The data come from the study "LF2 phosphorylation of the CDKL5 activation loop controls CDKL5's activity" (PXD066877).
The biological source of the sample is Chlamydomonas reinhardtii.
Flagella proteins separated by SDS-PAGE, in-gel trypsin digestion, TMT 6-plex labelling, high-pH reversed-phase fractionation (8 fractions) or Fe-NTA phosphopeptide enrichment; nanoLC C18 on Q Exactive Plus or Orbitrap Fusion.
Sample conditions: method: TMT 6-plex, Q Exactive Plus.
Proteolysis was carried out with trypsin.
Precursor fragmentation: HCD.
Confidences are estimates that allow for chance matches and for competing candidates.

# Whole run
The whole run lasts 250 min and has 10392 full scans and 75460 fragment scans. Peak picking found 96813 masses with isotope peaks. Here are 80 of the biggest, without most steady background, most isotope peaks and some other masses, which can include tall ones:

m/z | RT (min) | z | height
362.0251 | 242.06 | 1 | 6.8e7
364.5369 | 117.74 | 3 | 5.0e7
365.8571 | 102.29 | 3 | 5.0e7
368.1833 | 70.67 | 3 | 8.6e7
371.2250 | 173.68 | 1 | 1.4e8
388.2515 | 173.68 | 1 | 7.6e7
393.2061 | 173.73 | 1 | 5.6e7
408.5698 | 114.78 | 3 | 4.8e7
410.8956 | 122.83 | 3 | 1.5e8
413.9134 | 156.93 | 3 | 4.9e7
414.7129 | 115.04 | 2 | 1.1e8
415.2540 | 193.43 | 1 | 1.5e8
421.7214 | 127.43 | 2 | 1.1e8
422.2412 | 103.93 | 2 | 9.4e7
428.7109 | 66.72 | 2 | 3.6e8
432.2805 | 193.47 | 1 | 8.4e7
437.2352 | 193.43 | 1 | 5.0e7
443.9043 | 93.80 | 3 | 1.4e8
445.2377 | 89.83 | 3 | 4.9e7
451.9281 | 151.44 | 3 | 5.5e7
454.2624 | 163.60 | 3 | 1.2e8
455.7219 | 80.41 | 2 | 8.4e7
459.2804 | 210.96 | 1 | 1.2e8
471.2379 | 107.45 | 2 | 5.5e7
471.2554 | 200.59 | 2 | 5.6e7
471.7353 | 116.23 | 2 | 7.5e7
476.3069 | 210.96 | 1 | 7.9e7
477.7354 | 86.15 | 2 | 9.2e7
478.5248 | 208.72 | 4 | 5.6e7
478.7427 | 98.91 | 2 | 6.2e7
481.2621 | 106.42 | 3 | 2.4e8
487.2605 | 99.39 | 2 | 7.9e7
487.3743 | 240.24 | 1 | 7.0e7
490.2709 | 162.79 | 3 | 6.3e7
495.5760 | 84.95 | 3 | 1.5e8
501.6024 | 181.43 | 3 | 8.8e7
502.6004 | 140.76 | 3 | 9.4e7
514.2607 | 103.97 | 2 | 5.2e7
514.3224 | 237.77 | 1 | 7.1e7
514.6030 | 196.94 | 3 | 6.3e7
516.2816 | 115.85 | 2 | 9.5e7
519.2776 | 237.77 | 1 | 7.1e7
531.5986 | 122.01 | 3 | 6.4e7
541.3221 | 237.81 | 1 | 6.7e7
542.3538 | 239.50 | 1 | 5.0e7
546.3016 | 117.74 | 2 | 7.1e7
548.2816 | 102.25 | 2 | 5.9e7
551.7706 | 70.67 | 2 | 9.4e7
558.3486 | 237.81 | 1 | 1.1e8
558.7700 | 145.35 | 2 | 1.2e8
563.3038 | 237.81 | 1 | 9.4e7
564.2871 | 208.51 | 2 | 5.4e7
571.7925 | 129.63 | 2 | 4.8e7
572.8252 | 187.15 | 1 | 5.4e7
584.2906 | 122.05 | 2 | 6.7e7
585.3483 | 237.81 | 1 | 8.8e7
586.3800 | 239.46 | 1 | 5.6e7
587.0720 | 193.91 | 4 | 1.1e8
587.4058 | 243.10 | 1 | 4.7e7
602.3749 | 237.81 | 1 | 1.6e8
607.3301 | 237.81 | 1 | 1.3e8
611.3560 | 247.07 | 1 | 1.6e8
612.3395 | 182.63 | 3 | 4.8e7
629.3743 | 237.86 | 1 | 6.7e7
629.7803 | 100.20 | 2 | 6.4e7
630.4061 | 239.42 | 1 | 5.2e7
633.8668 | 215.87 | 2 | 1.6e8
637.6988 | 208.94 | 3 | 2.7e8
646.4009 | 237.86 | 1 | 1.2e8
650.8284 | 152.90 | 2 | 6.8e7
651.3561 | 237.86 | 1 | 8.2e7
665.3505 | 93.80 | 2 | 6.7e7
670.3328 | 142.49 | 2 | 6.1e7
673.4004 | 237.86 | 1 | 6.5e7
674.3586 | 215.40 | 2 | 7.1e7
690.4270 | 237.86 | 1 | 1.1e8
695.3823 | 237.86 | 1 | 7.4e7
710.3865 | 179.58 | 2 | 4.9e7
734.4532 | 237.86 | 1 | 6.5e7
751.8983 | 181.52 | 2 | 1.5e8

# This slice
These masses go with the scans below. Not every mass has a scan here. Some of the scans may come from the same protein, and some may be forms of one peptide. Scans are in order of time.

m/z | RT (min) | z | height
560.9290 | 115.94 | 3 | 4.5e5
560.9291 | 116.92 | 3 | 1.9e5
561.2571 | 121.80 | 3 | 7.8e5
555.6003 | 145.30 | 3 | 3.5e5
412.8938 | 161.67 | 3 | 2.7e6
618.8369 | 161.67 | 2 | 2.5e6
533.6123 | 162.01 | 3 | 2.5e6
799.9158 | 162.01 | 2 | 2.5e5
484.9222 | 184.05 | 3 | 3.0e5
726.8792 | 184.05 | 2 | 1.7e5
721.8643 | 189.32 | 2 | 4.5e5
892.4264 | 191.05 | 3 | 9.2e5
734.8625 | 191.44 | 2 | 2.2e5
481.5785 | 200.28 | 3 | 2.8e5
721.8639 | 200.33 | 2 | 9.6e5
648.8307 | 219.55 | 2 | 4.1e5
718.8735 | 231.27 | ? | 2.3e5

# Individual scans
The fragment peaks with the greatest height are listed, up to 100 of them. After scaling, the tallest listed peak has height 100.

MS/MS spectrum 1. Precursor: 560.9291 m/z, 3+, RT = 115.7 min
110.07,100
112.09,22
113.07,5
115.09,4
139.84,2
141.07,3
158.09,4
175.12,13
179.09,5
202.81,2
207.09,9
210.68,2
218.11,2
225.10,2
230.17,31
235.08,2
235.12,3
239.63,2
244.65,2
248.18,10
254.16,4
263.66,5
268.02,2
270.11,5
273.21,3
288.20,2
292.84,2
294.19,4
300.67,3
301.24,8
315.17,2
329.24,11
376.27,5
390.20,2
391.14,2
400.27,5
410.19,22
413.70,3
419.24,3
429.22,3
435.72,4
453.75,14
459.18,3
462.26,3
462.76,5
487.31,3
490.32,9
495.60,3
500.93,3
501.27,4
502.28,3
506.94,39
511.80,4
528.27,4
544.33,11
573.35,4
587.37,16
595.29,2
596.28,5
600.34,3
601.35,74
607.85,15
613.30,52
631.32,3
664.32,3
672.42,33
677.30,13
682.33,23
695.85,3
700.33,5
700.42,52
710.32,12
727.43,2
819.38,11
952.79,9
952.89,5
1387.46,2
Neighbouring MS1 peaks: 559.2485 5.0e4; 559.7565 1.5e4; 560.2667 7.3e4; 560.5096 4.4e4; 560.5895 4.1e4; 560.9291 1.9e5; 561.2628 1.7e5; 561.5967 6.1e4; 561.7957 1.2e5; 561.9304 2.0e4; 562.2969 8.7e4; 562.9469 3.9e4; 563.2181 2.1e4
Match: [TMT6plex]-VASGGVHS[Phospho]PSNGM[Oxidation]R (almost certain, 99%)
Annotation: 175.12 y1 | 677.30 y6 | 329.24 b1 | 400.27 b2 | 487.31 b3 | 544.33 b4 | 601.35 b5 | 700.42 b6 | 419.24 b7 2+ | 158.09 y1-NH3 | 429.22 y4-CH4SO | 613.30 y6-CH4SO | 453.75 b8-H3PO4 2+ | 502.28 b9-H3PO4 2+ | 631.32 b12-H3PO4 2+ | 301.24 a1 | 573.35 a5 | 672.42 a6 | 528.27 precursor-H3PO4 3+ | 110.07 immonium H | 112.09 immonium R-NH3 | 230.17 whole tag

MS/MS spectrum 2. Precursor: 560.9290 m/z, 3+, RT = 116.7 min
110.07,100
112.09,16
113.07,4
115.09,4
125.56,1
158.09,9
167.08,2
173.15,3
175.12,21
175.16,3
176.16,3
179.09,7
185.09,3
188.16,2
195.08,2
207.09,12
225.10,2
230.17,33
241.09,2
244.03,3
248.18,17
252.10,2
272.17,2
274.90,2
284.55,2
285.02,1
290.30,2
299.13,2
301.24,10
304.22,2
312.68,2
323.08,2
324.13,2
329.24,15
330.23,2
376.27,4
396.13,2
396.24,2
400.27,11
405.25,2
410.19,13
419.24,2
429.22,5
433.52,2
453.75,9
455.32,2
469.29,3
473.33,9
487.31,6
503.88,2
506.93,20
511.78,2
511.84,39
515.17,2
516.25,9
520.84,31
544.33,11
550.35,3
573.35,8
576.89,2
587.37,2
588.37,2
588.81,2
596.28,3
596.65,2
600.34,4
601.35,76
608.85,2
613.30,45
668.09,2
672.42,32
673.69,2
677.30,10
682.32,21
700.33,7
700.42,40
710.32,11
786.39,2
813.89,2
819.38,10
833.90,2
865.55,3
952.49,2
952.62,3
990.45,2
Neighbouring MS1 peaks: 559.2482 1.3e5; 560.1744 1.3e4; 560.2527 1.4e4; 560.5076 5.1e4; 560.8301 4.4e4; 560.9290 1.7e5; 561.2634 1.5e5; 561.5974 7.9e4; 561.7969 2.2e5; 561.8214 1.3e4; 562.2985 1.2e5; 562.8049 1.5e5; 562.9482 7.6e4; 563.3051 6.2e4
Same precursor as scan 1. Shared peaks include that scan's b2, b3, b4, b5, b6, b7 2+, y1 and y6.
Match: [TMT6plex]-VASGGVHS[Phospho]PSNGM[Oxidation]R (almost certain, 99%)
Annotation: 175.12 y1 | 677.30 y6 | 329.24 b1 | 400.27 b2 | 487.31 b3 | 544.33 b4 | 601.35 b5 | 700.42 b6 | 419.24 b7 2+ | 158.09 y1-NH3 | 429.22 y4-CH4SO | 516.25 y5-CH4SO | 613.30 y6-CH4SO | 469.29 b3-H2O | 453.75 b8-H3PO4 2+ | 301.24 a1 | 573.35 a5 | 672.42 a6 | 167.08 PS-H2O internal | 185.09 PS internal | 299.13 PSN internal | 110.07 immonium H | 112.09 immonium R-NH3 | 230.17 whole tag

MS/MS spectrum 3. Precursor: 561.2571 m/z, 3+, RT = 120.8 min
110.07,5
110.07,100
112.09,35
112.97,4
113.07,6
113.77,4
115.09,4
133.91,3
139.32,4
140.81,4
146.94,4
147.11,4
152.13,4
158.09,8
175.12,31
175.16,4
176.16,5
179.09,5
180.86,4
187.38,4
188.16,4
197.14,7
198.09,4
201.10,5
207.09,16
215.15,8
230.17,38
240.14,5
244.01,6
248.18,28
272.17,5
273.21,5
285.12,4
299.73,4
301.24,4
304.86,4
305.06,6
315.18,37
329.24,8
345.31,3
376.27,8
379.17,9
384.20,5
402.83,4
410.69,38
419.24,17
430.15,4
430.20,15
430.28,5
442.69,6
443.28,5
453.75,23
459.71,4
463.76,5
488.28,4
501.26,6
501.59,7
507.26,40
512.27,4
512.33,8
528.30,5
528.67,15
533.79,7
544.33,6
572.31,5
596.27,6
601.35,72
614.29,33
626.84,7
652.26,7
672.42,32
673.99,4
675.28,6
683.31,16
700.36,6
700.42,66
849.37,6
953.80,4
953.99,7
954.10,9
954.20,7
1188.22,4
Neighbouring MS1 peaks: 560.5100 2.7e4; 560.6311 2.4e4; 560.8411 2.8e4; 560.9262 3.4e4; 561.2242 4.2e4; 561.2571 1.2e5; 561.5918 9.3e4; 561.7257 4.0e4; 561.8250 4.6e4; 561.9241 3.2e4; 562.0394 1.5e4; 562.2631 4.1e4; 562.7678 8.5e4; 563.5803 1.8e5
Match: [TMT6plex]-VASGGVHS[Phospho]PSN[Deamidated]GM[Oxidation]R (less likely, 30%)
Annotation: 175.12 y1 | 379.17 y3 | 329.24 b1 | 544.33 b4 | 601.35 b5 | 700.42 b6 | 419.24 b7 2+ | 158.09 y1-NH3 | 315.18 y3-CH4SO | 430.20 y4-CH4SO | 614.29 y6-CH4SO | 442.69 y8-H3PO4 2+ | 453.75 b8-H3PO4 2+ | 301.24 a1 | 672.42 a6 | 110.07 immonium H | 112.09 immonium R-NH3 | 230.17 whole tag

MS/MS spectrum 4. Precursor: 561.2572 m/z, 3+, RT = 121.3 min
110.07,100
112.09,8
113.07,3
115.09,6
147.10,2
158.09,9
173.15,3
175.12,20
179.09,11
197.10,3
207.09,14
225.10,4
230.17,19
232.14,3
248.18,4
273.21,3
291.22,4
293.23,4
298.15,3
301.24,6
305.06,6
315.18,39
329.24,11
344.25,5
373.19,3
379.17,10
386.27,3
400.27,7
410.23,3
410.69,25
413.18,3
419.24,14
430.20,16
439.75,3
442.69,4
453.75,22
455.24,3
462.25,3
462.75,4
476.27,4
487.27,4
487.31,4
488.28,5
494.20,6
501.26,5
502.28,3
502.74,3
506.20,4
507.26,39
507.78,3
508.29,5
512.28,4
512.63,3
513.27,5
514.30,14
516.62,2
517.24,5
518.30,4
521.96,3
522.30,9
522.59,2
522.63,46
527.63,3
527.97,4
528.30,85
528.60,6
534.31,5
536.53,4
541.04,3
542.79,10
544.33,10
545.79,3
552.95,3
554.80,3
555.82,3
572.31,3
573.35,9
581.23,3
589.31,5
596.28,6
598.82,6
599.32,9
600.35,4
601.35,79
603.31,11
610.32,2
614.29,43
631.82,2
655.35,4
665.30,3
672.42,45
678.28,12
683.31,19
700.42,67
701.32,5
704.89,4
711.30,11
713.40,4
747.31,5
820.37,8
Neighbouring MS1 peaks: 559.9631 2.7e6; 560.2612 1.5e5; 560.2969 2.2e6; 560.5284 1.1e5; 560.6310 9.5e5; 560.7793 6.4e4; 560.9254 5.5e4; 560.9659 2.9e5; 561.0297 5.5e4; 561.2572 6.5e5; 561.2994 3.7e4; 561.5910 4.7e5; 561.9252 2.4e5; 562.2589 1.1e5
Match: [TMT6plex]-VASGGVHSPS[Phospho]N[Deamidated]GM[Oxidation]R (about even, 45%)
Annotation: 175.12 y1 | 379.17 y3 | 494.20 y4 | 329.24 b1 | 400.27 b2 | 487.31 b3 | 544.33 b4 | 601.35 b5 | 700.42 b6 | 419.24 b7 2+ | 462.75 b8 2+ | 158.09 y1-NH3 | 315.18 y3-CH4SO | 430.20 y4-CH4SO | 747.31 y7-H3PO4 | 442.69 y8-H3PO4 2+ | 410.23 b7-H2O 2+ | 453.75 b8-H2O 2+ | 502.28 b9-H2O 2+ | 545.79 b10-H3PO4 2+ | 603.31 b11-H3PO4 2+ | 631.82 b12-H3PO4 2+ | 301.24 a1 | 573.35 a5 | 672.42 a6 | 528.60 precursor-H3PO4 3+ | 110.07 immonium H | 112.09 immonium R-NH3 | 230.17 whole tag

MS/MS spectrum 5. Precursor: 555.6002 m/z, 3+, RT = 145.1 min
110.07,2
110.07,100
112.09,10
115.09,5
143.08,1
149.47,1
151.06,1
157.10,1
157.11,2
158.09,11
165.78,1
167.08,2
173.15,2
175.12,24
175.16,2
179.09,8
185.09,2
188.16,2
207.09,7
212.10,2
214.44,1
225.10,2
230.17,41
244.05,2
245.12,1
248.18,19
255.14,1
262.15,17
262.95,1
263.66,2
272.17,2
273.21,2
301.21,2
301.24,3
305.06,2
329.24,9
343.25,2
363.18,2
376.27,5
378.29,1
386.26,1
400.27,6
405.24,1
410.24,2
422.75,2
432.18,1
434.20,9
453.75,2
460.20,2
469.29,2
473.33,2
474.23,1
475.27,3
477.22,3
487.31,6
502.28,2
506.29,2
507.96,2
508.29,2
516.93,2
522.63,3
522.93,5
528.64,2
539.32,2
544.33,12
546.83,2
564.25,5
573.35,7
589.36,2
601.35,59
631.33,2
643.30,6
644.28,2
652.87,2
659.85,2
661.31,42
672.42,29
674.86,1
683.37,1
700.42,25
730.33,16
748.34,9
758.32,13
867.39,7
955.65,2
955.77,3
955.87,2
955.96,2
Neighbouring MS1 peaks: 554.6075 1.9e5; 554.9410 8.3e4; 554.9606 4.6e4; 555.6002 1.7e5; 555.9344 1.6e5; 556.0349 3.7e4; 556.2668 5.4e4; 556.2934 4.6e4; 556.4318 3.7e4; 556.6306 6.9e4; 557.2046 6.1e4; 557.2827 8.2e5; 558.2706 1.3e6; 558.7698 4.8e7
Compared with scan 2, this peptide measures about 15.99 Da lighter. Shared peaks include scan 2's b1, b2, b3, b4, b5, b6 and y1. Moved by the same mass: scan 2's y6 to 661.31.
Match: [TMT6plex]-VASGGVHS[Phospho]PSNGMR (almost certain, 99%)
Annotation: 175.12 y1 | 363.18 y3 | 477.22 y4 | 564.25 y5 | 661.31 y6 | 329.24 b1 | 400.27 b2 | 487.31 b3 | 544.33 b4 | 601.35 b5 | 700.42 b6 | 157.11 y1-H2O | 158.09 y1-NH3 | 460.20 y4-NH3 | 643.30 y6-H2O | 644.28 y6-NH3 | 730.33 y7-H3PO4 | 867.39 y8-H3PO4 | 434.20 y8-H3PO4 2+ | 469.29 b3-H2O | 410.24 b7-H2O 2+ | 453.75 b8-H3PO4 2+ | 502.28 b9-H3PO4 2+ | 631.33 b12-H3PO4 2+ | 301.24 a1 | 573.35 a5 | 672.42 a6 | 522.93 precursor-H3PO4 3+ | 157.10 GV internal | 167.08 PS-H2O internal | 185.09 PS internal | 305.06 HS[Phospho] internal | 110.07 immonium H | 112.09 immonium R-NH3 | 230.17 whole tag

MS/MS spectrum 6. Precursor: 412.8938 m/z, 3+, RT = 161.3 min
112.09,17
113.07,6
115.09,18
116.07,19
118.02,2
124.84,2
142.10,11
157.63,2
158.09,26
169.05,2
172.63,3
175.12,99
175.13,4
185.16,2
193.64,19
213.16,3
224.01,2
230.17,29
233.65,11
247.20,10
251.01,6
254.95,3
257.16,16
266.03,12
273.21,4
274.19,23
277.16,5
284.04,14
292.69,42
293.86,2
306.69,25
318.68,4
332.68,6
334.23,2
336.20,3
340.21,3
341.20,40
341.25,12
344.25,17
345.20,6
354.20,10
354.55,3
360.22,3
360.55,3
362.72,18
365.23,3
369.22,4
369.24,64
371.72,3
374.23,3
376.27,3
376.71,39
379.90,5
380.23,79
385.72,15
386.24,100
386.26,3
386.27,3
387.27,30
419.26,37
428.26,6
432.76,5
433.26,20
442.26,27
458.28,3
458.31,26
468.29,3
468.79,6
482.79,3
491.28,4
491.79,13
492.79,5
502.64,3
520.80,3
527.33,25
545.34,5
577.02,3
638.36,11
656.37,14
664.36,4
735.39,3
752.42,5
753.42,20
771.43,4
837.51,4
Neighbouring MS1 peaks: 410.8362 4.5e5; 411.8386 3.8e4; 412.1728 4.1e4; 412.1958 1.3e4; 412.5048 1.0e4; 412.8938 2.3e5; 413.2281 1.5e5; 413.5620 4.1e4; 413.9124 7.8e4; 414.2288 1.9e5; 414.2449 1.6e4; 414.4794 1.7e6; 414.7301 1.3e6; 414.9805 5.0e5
Match: [TMT6plex]-RPES[Phospho]ALVR (almost certain, 99%)
Annotation: 175.12 y1 | 274.19 y2 | 387.27 y3 | 458.31 y4 | 386.27 b1 | 193.64 b1 2+ | 306.69 b3 2+ | 158.09 y1-NH3 | 257.16 y2-NH3 | 527.33 y5-H3PO4 | 656.37 y6-H3PO4 | 753.42 y7-H3PO4 | 233.65 b2-NH3 2+ | 341.20 b4-H3PO4 2+ | 752.42 b5-H3PO4 | 376.71 b5-H3PO4 2+ | 433.26 b6-H3PO4 2+ | 482.79 b7-H3PO4 2+ | 380.23 precursor-H3PO4 3+ | 185.16 LV-CO internal | 213.16 LV internal | 112.09 immonium R-NH3 | 230.17 whole tag

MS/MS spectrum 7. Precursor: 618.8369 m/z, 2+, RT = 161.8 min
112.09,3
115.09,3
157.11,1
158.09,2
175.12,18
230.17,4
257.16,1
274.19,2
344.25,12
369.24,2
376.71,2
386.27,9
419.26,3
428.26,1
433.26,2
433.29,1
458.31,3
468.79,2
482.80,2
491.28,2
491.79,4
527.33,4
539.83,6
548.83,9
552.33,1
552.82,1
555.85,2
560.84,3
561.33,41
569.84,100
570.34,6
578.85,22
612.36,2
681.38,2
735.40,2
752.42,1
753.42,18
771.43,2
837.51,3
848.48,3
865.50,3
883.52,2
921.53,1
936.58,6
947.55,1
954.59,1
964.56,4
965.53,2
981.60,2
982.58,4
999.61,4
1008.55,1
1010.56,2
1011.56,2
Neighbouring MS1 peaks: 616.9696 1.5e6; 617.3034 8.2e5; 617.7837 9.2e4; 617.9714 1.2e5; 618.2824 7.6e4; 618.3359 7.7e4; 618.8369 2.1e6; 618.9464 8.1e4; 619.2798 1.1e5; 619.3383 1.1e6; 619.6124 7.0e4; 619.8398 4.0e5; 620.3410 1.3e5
Same neutral mass as scan 6, in a different charge state and at about the same time. Shared peaks include that scan's b1, y1, y2 and y4.
Match: [TMT6plex]-RPES[Phospho]ALVR (almost certain, 99%)
Annotation: 175.12 y1 | 274.19 y2 | 458.31 y4 | 386.27 b1 | 612.36 b3 | 157.11 y1-H2O | 158.09 y1-NH3 | 257.16 y2-NH3 | 527.33 y5-H3PO4 | 753.42 y7-H3PO4 | 681.38 b4-H3PO4 | 752.42 b5-H3PO4 | 376.71 b5-H3PO4 2+ | 865.50 b6-H3PO4 | 433.26 b6-H3PO4 2+ | 964.56 b7-H3PO4 | 569.84 precursor-H3PO4 2+ | 112.09 immonium R-NH3 | 230.17 whole tag

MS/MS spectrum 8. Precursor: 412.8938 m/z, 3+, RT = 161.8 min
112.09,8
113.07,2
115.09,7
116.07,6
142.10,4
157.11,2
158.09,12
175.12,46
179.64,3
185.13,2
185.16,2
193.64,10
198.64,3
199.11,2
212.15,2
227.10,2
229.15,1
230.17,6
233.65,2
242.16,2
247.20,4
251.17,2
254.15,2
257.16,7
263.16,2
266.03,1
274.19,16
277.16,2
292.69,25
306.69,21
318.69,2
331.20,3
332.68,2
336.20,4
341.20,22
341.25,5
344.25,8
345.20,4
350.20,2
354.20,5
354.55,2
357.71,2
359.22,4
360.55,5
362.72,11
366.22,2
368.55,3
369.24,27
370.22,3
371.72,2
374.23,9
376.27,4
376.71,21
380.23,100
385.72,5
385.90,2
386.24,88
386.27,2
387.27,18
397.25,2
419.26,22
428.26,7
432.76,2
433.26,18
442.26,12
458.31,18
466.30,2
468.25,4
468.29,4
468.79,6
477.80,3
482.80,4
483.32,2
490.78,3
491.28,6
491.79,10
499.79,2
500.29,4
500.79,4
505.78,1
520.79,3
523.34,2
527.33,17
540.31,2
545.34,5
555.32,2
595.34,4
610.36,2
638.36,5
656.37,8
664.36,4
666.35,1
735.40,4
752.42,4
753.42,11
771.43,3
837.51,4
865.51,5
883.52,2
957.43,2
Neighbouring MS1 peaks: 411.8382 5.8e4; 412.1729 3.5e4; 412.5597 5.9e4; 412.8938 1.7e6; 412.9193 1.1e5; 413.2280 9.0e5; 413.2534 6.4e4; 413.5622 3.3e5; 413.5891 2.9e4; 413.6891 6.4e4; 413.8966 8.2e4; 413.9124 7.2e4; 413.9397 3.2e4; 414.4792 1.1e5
Same precursor as scan 6. Shared peaks include that scan's b1, b1 2+, b3 2+, y1, y2, y3 and y4.
Match: [TMT6plex]-RPES[Phospho]ALVR (almost certain, 99%)
Annotation: 175.12 y1 | 274.19 y2 | 387.27 y3 | 458.31 y4 | 386.27 b1 | 193.64 b1 2+ | 483.32 b2 | 242.16 b2 2+ | 306.69 b3 2+ | 157.11 y1-H2O | 158.09 y1-NH3 | 257.16 y2-NH3 | 527.33 y5-H3PO4 | 656.37 y6-H3PO4 | 753.42 y7-H3PO4 | 466.30 b2-NH3 | 233.65 b2-NH3 2+ | 595.34 b3-NH3 | 341.20 b4-H3PO4 2+ | 752.42 b5-H3PO4 | 376.71 b5-H3PO4 2+ | 865.51 b6-H3PO4 | 433.26 b6-H3PO4 2+ | 482.80 b7-H3PO4 2+ | 380.23 precursor-H3PO4 3+ | 185.13 AL internal | 199.11 PE-CO internal | 227.10 PE internal | 112.09 immonium R-NH3 | 230.17 whole tag

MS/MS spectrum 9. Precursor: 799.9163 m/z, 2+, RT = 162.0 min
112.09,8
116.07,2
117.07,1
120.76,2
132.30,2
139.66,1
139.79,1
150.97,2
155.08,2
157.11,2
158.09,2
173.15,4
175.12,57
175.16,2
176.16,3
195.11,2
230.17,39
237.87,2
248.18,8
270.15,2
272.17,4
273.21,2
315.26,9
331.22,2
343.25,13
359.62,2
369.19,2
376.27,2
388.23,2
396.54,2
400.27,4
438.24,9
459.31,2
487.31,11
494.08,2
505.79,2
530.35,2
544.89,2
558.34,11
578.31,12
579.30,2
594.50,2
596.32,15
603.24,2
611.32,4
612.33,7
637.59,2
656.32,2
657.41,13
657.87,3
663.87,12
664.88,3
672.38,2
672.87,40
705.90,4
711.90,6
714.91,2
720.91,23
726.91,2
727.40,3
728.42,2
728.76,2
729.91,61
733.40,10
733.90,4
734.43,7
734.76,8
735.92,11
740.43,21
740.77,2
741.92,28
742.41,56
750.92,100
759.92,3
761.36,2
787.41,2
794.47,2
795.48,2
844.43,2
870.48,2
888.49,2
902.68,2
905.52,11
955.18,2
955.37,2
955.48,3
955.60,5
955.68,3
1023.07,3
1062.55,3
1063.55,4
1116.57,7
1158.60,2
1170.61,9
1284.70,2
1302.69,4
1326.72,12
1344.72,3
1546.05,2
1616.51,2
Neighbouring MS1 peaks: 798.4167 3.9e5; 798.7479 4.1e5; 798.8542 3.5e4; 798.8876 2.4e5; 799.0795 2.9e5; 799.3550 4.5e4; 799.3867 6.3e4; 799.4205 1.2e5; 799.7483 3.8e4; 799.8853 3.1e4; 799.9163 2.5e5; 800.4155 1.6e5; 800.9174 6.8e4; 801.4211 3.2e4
Match: [TMT6plex]-LGSAVGSSS[Phospho]VNRR (highly likely, 90%)
Annotation: 175.12 y1 | 331.22 y2 | 343.25 b1 | 400.27 b2 | 487.31 b3 | 558.34 b4 | 657.41 b5 | 888.49 b8 | 157.11 y1-H2O | 158.09 y1-NH3 | 787.41 y7-H3PO4 | 844.43 y8-H3PO4 | 1158.60 y12-H3PO4 | 870.48 b8-H2O | 1326.72 b12-H3PO4 | 663.87 b12-H3PO4 2+ | 315.26 a1 | 459.31 a3 | 530.35 a4 | 750.92 precursor-H3PO4 2+ | 112.09 immonium R-NH3 | 230.17 whole tag

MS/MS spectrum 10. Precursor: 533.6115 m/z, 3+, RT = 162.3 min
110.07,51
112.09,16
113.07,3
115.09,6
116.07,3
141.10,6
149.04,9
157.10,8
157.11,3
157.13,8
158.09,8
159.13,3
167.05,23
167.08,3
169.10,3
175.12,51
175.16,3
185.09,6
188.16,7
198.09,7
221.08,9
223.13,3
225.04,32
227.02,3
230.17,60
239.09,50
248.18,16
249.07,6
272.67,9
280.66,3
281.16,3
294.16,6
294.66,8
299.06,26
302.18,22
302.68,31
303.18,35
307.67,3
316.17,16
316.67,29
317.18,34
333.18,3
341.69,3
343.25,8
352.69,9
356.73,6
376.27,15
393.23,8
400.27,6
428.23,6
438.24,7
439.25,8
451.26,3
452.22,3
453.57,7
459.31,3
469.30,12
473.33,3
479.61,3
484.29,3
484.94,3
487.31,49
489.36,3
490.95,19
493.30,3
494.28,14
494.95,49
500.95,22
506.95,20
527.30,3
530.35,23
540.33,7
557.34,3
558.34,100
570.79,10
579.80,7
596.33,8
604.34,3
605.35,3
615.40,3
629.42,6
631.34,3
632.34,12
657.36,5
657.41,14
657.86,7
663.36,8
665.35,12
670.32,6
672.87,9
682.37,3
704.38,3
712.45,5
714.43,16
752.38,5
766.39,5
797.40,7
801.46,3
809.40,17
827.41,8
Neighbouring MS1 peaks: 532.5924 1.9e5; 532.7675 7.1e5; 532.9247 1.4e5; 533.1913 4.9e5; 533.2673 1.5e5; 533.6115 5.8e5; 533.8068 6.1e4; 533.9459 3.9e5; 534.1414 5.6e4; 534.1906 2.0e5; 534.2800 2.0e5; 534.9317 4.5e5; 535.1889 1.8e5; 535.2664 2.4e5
The same neutral mass as scan 9, at another charge and at about the same time. Shared peaks include scan 9's b1, b2, b3, b4, b5 and y1.
Match: [TMT6plex]-LGSAVGSSS[Phospho]VNRR (about even, 60%) / [TMT6plex]-LGSAVGSS[Phospho]SVNRR (less likely, 35%) / [TMT6plex]-LGSAVGS[Phospho]SSVNRR (less likely, 5%)
Positional isomers that this scan does not fully resolve.
Annotation, assuming the first: 175.12 y1 | 223.13 y3 2+ | 272.67 y4 2+ | 343.25 b1 | 400.27 b2 | 487.31 b3 | 558.34 b4 | 657.41 b5 | 714.43 b6 | 801.46 b7 | 157.11 y1-H2O | 158.09 y1-NH3 | 428.23 y3-NH3 | 527.30 y4-NH3 | 579.80 y12-H3PO4 2+ | 469.30 b3-H2O | 540.33 b4-H2O | 459.31 a3 | 530.35 a4 | 629.42 a5 | 500.95 precursor-H3PO4 3+ | 112.09 immonium R-NH3 | 230.17 whole tag

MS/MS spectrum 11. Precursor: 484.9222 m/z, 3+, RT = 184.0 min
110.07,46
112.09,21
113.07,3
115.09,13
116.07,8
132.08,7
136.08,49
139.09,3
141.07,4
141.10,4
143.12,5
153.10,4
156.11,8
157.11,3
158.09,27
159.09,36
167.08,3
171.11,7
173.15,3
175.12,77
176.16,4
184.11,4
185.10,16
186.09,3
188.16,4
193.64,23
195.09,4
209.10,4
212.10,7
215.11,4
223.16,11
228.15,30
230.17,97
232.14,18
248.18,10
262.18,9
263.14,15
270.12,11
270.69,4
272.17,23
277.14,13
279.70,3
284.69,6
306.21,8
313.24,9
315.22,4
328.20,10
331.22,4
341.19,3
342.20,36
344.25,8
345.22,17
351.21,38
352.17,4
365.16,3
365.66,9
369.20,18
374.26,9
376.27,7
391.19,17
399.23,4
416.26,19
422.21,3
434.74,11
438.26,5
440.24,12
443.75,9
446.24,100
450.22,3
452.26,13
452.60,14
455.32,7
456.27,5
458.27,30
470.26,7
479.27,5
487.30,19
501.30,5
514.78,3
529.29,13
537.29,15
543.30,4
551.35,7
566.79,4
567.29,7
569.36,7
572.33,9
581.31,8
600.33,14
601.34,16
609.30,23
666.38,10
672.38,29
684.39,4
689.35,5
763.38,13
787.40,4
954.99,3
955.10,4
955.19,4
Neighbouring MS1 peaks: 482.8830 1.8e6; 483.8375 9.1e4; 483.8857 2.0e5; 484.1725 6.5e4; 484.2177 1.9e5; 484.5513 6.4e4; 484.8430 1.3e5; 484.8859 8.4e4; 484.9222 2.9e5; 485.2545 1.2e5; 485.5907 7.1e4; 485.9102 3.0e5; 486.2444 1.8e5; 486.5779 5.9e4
Match: [TMT6plex]-RS[Phospho]LDANAAGLR (almost certain, 98%)
Annotation: 175.12 y1 | 345.22 y3 | 416.26 y4 | 487.30 y5 | 601.34 y6 | 672.38 y7 | 787.40 y8 | 263.14 y8 3+ | 193.64 b1 2+ | 277.14 b2 2+ | 391.19 b4 2+ | 157.11 y1-H2O | 158.09 y1-NH3 | 328.20 y3-NH3 | 399.23 y4-NH3 | 228.15 b2-H3PO4 2+ | 284.69 b3-H3PO4 2+ | 342.20 b4-H3PO4 2+ | 434.74 b6-H3PO4 2+ | 470.26 b7-H3PO4 2+ | 452.26 precursor-H3PO4 3+ | 112.09 immonium R-NH3 | 230.17 whole tag | 452.60 precursor-H3PO4 3+ iso1

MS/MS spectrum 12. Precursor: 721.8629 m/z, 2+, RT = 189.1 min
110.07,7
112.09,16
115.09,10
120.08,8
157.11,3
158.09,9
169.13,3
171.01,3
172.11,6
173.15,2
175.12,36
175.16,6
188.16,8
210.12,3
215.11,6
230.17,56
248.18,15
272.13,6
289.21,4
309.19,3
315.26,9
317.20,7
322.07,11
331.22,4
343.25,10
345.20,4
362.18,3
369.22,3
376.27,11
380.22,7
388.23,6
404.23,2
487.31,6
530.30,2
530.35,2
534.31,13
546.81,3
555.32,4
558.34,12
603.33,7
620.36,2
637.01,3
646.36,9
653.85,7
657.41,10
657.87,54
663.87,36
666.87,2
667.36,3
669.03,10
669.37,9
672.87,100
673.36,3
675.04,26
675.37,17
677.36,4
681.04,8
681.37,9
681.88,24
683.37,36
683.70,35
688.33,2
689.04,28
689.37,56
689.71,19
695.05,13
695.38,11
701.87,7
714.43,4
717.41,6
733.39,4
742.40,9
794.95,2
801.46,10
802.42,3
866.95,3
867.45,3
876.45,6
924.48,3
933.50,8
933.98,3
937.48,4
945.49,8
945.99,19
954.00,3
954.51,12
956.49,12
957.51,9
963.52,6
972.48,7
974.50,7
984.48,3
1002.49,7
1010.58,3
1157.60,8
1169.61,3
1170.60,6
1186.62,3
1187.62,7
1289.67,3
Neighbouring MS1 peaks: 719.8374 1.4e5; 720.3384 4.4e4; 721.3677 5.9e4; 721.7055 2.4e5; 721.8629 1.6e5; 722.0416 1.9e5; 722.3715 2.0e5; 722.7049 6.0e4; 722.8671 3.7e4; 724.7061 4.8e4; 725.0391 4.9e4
Compared with scan 9, this peptide measures about 156.11 Da lighter. The peaks in common include scan 9's b1, b3, b4, b5 and y1.
Match: [TMT6plex]-LGSAVGSSS[Phospho]VNR (about even, 60%) / [TMT6plex]-LGSAVGSS[Phospho]SVNR (less likely, 35%) / [TMT6plex]-LGSAVGS[Phospho]SSVNR (less likely, 5%)
Positional isomers that this scan does not fully resolve.
Annotation, assuming the first: 175.12 y1 | 388.23 y3 | 343.25 b1 | 487.31 b3 | 558.34 b4 | 657.41 b5 | 714.43 b6 | 801.46 b7 | 157.11 y1-H2O | 158.09 y1-NH3 | 272.13 y2-NH3 | 688.33 y7-H3PO4 | 1002.49 y11-H3PO4 | 315.26 a1 | 530.35 a4 | 672.87 precursor-H3PO4 2+ | 112.09 immonium R-NH3 | 230.17 whole tag

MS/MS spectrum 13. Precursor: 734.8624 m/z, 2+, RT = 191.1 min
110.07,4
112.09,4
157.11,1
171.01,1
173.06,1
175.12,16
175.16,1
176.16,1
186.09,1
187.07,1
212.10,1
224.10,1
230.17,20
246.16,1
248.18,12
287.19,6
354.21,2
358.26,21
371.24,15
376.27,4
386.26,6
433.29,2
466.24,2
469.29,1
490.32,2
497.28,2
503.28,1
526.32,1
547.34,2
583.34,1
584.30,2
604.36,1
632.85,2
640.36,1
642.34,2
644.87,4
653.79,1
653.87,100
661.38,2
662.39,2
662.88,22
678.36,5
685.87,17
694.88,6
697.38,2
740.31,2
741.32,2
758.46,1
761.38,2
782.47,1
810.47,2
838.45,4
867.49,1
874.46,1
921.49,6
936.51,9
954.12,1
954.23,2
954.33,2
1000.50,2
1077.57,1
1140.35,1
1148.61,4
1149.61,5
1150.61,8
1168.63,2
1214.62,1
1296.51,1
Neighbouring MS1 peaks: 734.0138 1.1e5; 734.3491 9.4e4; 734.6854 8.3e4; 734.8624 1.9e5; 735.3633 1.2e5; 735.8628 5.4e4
Match: [TMT6plex]-GVM[Oxidation]GGGGLGS[Phospho]PVR (almost certain, 99%)
Annotation: 175.12 y1 | 371.24 y3 | 287.19 b1 | 386.26 b2 | 761.38 b7 | 874.46 b8 | 157.11 y1-H2O | 354.21 y3-NH3 | 497.28 y5-H3PO4 | 838.45 y10-H3PO4 | 469.29 b3-CH4SO | 526.32 b4-CH4SO | 583.34 b5-CH4SO | 640.36 b6-CH4SO | 697.38 b7-CH4SO | 810.47 b8-CH4SO | 867.49 b9-CH4SO | 1000.50 b10-H3PO4 | 358.26 a2 | 685.87 precursor-H3PO4 2+ | 112.09 immonium R-NH3 | 230.17 whole tag

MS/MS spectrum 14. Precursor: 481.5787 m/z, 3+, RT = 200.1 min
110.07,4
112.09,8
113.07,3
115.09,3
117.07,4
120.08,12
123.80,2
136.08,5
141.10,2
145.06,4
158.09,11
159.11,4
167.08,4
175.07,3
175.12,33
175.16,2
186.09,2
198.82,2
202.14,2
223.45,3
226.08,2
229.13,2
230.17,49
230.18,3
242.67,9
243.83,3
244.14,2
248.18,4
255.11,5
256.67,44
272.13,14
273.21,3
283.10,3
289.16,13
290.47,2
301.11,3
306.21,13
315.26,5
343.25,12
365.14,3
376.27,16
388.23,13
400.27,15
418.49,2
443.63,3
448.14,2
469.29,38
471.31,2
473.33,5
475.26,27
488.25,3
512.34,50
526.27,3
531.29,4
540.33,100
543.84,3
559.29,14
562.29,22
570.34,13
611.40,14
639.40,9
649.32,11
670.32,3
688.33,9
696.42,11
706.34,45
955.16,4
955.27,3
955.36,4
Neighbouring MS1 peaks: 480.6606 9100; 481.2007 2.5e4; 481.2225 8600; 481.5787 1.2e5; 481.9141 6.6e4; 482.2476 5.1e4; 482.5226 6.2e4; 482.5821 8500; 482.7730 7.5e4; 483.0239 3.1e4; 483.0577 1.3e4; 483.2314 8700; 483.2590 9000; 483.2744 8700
Against scan 9, this peptide measures about 156.10 Da lighter. Recurring here: that scan's b1, b2 and y1.
Match: [TMT6plex]-LGS[Phospho]AVGSSSVNR (almost certain, 99%)
Annotation: 175.12 y1 | 289.16 y2 | 388.23 y3 | 475.26 y4 | 562.29 y5 | 649.32 y6 | 706.34 y7 | 343.25 b1 | 400.27 b2 | 158.09 y1-NH3 | 272.13 y2-NH3 | 229.13 y4-H2O 2+ | 688.33 y7-H2O | 469.29 b3-H3PO4 | 540.33 b4-H3PO4 | 639.40 b5-H3PO4 | 696.42 b6-H3PO4 | 315.26 a1 | 117.07 GS-CO internal | 145.06 GS internal | 175.07 SS internal | 112.09 immonium R-NH3 | 230.17 whole tag

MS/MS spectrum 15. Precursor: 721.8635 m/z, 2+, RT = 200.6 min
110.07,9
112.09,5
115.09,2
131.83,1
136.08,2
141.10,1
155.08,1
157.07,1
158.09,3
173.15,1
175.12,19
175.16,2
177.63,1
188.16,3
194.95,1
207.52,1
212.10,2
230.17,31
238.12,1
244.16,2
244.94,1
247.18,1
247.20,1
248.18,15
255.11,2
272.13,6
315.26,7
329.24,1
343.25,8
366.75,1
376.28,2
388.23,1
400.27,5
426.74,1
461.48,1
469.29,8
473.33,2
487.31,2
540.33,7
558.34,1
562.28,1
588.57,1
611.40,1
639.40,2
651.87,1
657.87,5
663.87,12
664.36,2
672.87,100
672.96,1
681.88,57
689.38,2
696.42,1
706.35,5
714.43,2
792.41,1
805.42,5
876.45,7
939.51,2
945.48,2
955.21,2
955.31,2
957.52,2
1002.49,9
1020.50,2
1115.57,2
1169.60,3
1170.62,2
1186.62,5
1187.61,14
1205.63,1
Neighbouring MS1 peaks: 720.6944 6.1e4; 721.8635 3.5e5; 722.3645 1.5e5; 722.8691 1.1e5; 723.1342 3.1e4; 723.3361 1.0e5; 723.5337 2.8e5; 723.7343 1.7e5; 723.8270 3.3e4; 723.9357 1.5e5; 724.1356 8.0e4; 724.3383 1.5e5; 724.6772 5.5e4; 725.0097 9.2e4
The same neutral mass as scan 14, in a different charge state and at about the same time. Recurring here: that scan's b1, b2, y1, y3 and y7.
Match: [TMT6plex]-LGS[Phospho]AVGSSSVNR (almost certain, 99%)
Annotation: 175.12 y1 | 388.23 y3 | 706.35 y7 | 805.42 y8 | 876.45 y9 | 343.25 b1 | 400.27 b2 | 158.09 y1-NH3 | 272.13 y2-NH3 | 945.48 y10-H3PO4 | 1002.49 y11-H3PO4 | 469.29 b3-H3PO4 | 540.33 b4-H3PO4 | 639.40 b5-H3PO4 | 696.42 b6-H3PO4 | 957.52 b9-H3PO4 | 1170.62 b11-H3PO4 | 315.26 a1 | 672.87 precursor-H3PO4 2+ | 112.09 immonium R-NH3 | 230.17 whole tag

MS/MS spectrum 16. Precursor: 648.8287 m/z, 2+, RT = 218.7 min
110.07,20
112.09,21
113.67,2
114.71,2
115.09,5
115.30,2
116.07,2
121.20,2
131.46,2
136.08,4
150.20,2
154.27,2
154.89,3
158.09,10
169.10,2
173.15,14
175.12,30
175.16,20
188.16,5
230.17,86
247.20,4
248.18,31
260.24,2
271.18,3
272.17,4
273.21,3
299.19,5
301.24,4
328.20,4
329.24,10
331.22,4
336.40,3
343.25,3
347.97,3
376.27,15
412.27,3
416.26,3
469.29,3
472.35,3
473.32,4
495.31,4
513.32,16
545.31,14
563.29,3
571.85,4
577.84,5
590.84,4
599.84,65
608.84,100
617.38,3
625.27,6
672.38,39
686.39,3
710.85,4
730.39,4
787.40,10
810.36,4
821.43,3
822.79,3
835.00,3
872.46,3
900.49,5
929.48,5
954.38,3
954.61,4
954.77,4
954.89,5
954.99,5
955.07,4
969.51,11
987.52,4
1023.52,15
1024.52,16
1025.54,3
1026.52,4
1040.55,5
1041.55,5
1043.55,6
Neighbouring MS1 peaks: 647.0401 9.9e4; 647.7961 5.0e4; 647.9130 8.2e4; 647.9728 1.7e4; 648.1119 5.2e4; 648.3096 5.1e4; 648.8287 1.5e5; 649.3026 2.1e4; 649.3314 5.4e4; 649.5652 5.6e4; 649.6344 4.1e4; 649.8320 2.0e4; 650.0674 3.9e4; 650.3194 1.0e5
Compared with scan 11, the neutral mass is about 156.10 Da lighter. Recurring here: scan 11's y1, y4, y7 and y8.
Match: [TMT6plex]-S[Phospho]LDANAAGLR (almost certain, 99%)
Annotation: 175.12 y1 | 416.26 y4 | 672.38 y7 | 787.40 y8 | 900.49 y9 | 625.27 b3 | 810.36 b5 | 158.09 y1-NH3 | 271.18 y2-NH3 | 328.20 y3-NH3 | 412.27 b2-H3PO4 | 599.84 precursor-H3PO4 2+ | 112.09 immonium R-NH3 | 230.17 whole tag

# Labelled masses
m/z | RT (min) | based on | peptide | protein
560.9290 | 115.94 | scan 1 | [TMT6plex]-VASGGVHS[Phospho]PSNGM[Oxidation]R | EF-hand domain-containing protein (A0A2K3DV58)
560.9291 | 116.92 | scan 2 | [TMT6plex]-VASGGVHS[Phospho]PSNGM[Oxidation]R | EF-hand domain-containing protein (A0A2K3DV58)
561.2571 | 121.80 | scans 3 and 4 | [TMT6plex]-VASGGVHSPS[Phospho]N[Deamidated]GM[Oxidation]R (only a guess) | EF-hand domain-containing protein (A0A2K3DV58), if the peptide is right
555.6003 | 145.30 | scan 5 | [TMT6plex]-VASGGVHS[Phospho]PSNGMR | EF-hand domain-containing protein (A0A2K3DV58)
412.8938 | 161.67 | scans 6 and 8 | [TMT6plex]-RPES[Phospho]ALVR | EF-hand domain-containing protein (A0A2K3DV58)
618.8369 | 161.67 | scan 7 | [TMT6plex]-RPES[Phospho]ALVR | EF-hand domain-containing protein (A0A2K3DV58)
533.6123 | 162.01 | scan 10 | [TMT6plex]-LGSAVGSSS[Phospho]VNRR (site uncertain) | EF-hand domain-containing protein (A0A2K3DV58)
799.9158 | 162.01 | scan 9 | [TMT6plex]-LGSAVGSSS[Phospho]VNRR | EF-hand domain-containing protein (A0A2K3DV58)
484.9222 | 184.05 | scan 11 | [TMT6plex]-RS[Phospho]LDANAAGLR | EF-hand domain-containing protein (A0A2K3DV58)
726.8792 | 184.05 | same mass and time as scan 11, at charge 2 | [TMT6plex]-RS[Phospho]LDANAAGLR | EF-hand domain-containing protein (A0A2K3DV58)
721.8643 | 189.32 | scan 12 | [TMT6plex]-LGSAVGSSS[Phospho]VNR (site uncertain) | EF-hand domain-containing protein (A0A2K3DV58)
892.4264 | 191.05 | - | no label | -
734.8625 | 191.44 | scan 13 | [TMT6plex]-GVM[Oxidation]GGGGLGS[Phospho]PVR | EF-hand domain-containing protein (A0A2K3DV58)
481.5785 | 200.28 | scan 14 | [TMT6plex]-LGS[Phospho]AVGSSSVNR | EF-hand domain-containing protein (A0A2K3DV58)
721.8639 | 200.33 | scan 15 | [TMT6plex]-LGS[Phospho]AVGSSSVNR | EF-hand domain-containing protein (A0A2K3DV58)
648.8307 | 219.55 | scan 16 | [TMT6plex]-S[Phospho]LDANAAGLR | EF-hand domain-containing protein (A0A2K3DV58)
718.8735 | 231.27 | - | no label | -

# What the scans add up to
- Scans 1, 2, 5, 6, 7, 8, 9, 10, 11, 12, 13, 14, 15 and 16: 7 peptides of EF-hand domain-containing protein (CHLRE_03g144607v5, A0A2K3DV58). These scans cover residues 7-17, 258-270, 1775-1796 and 1850-1862 of its 1933 residues. Scans 3 and 4 may belong here too.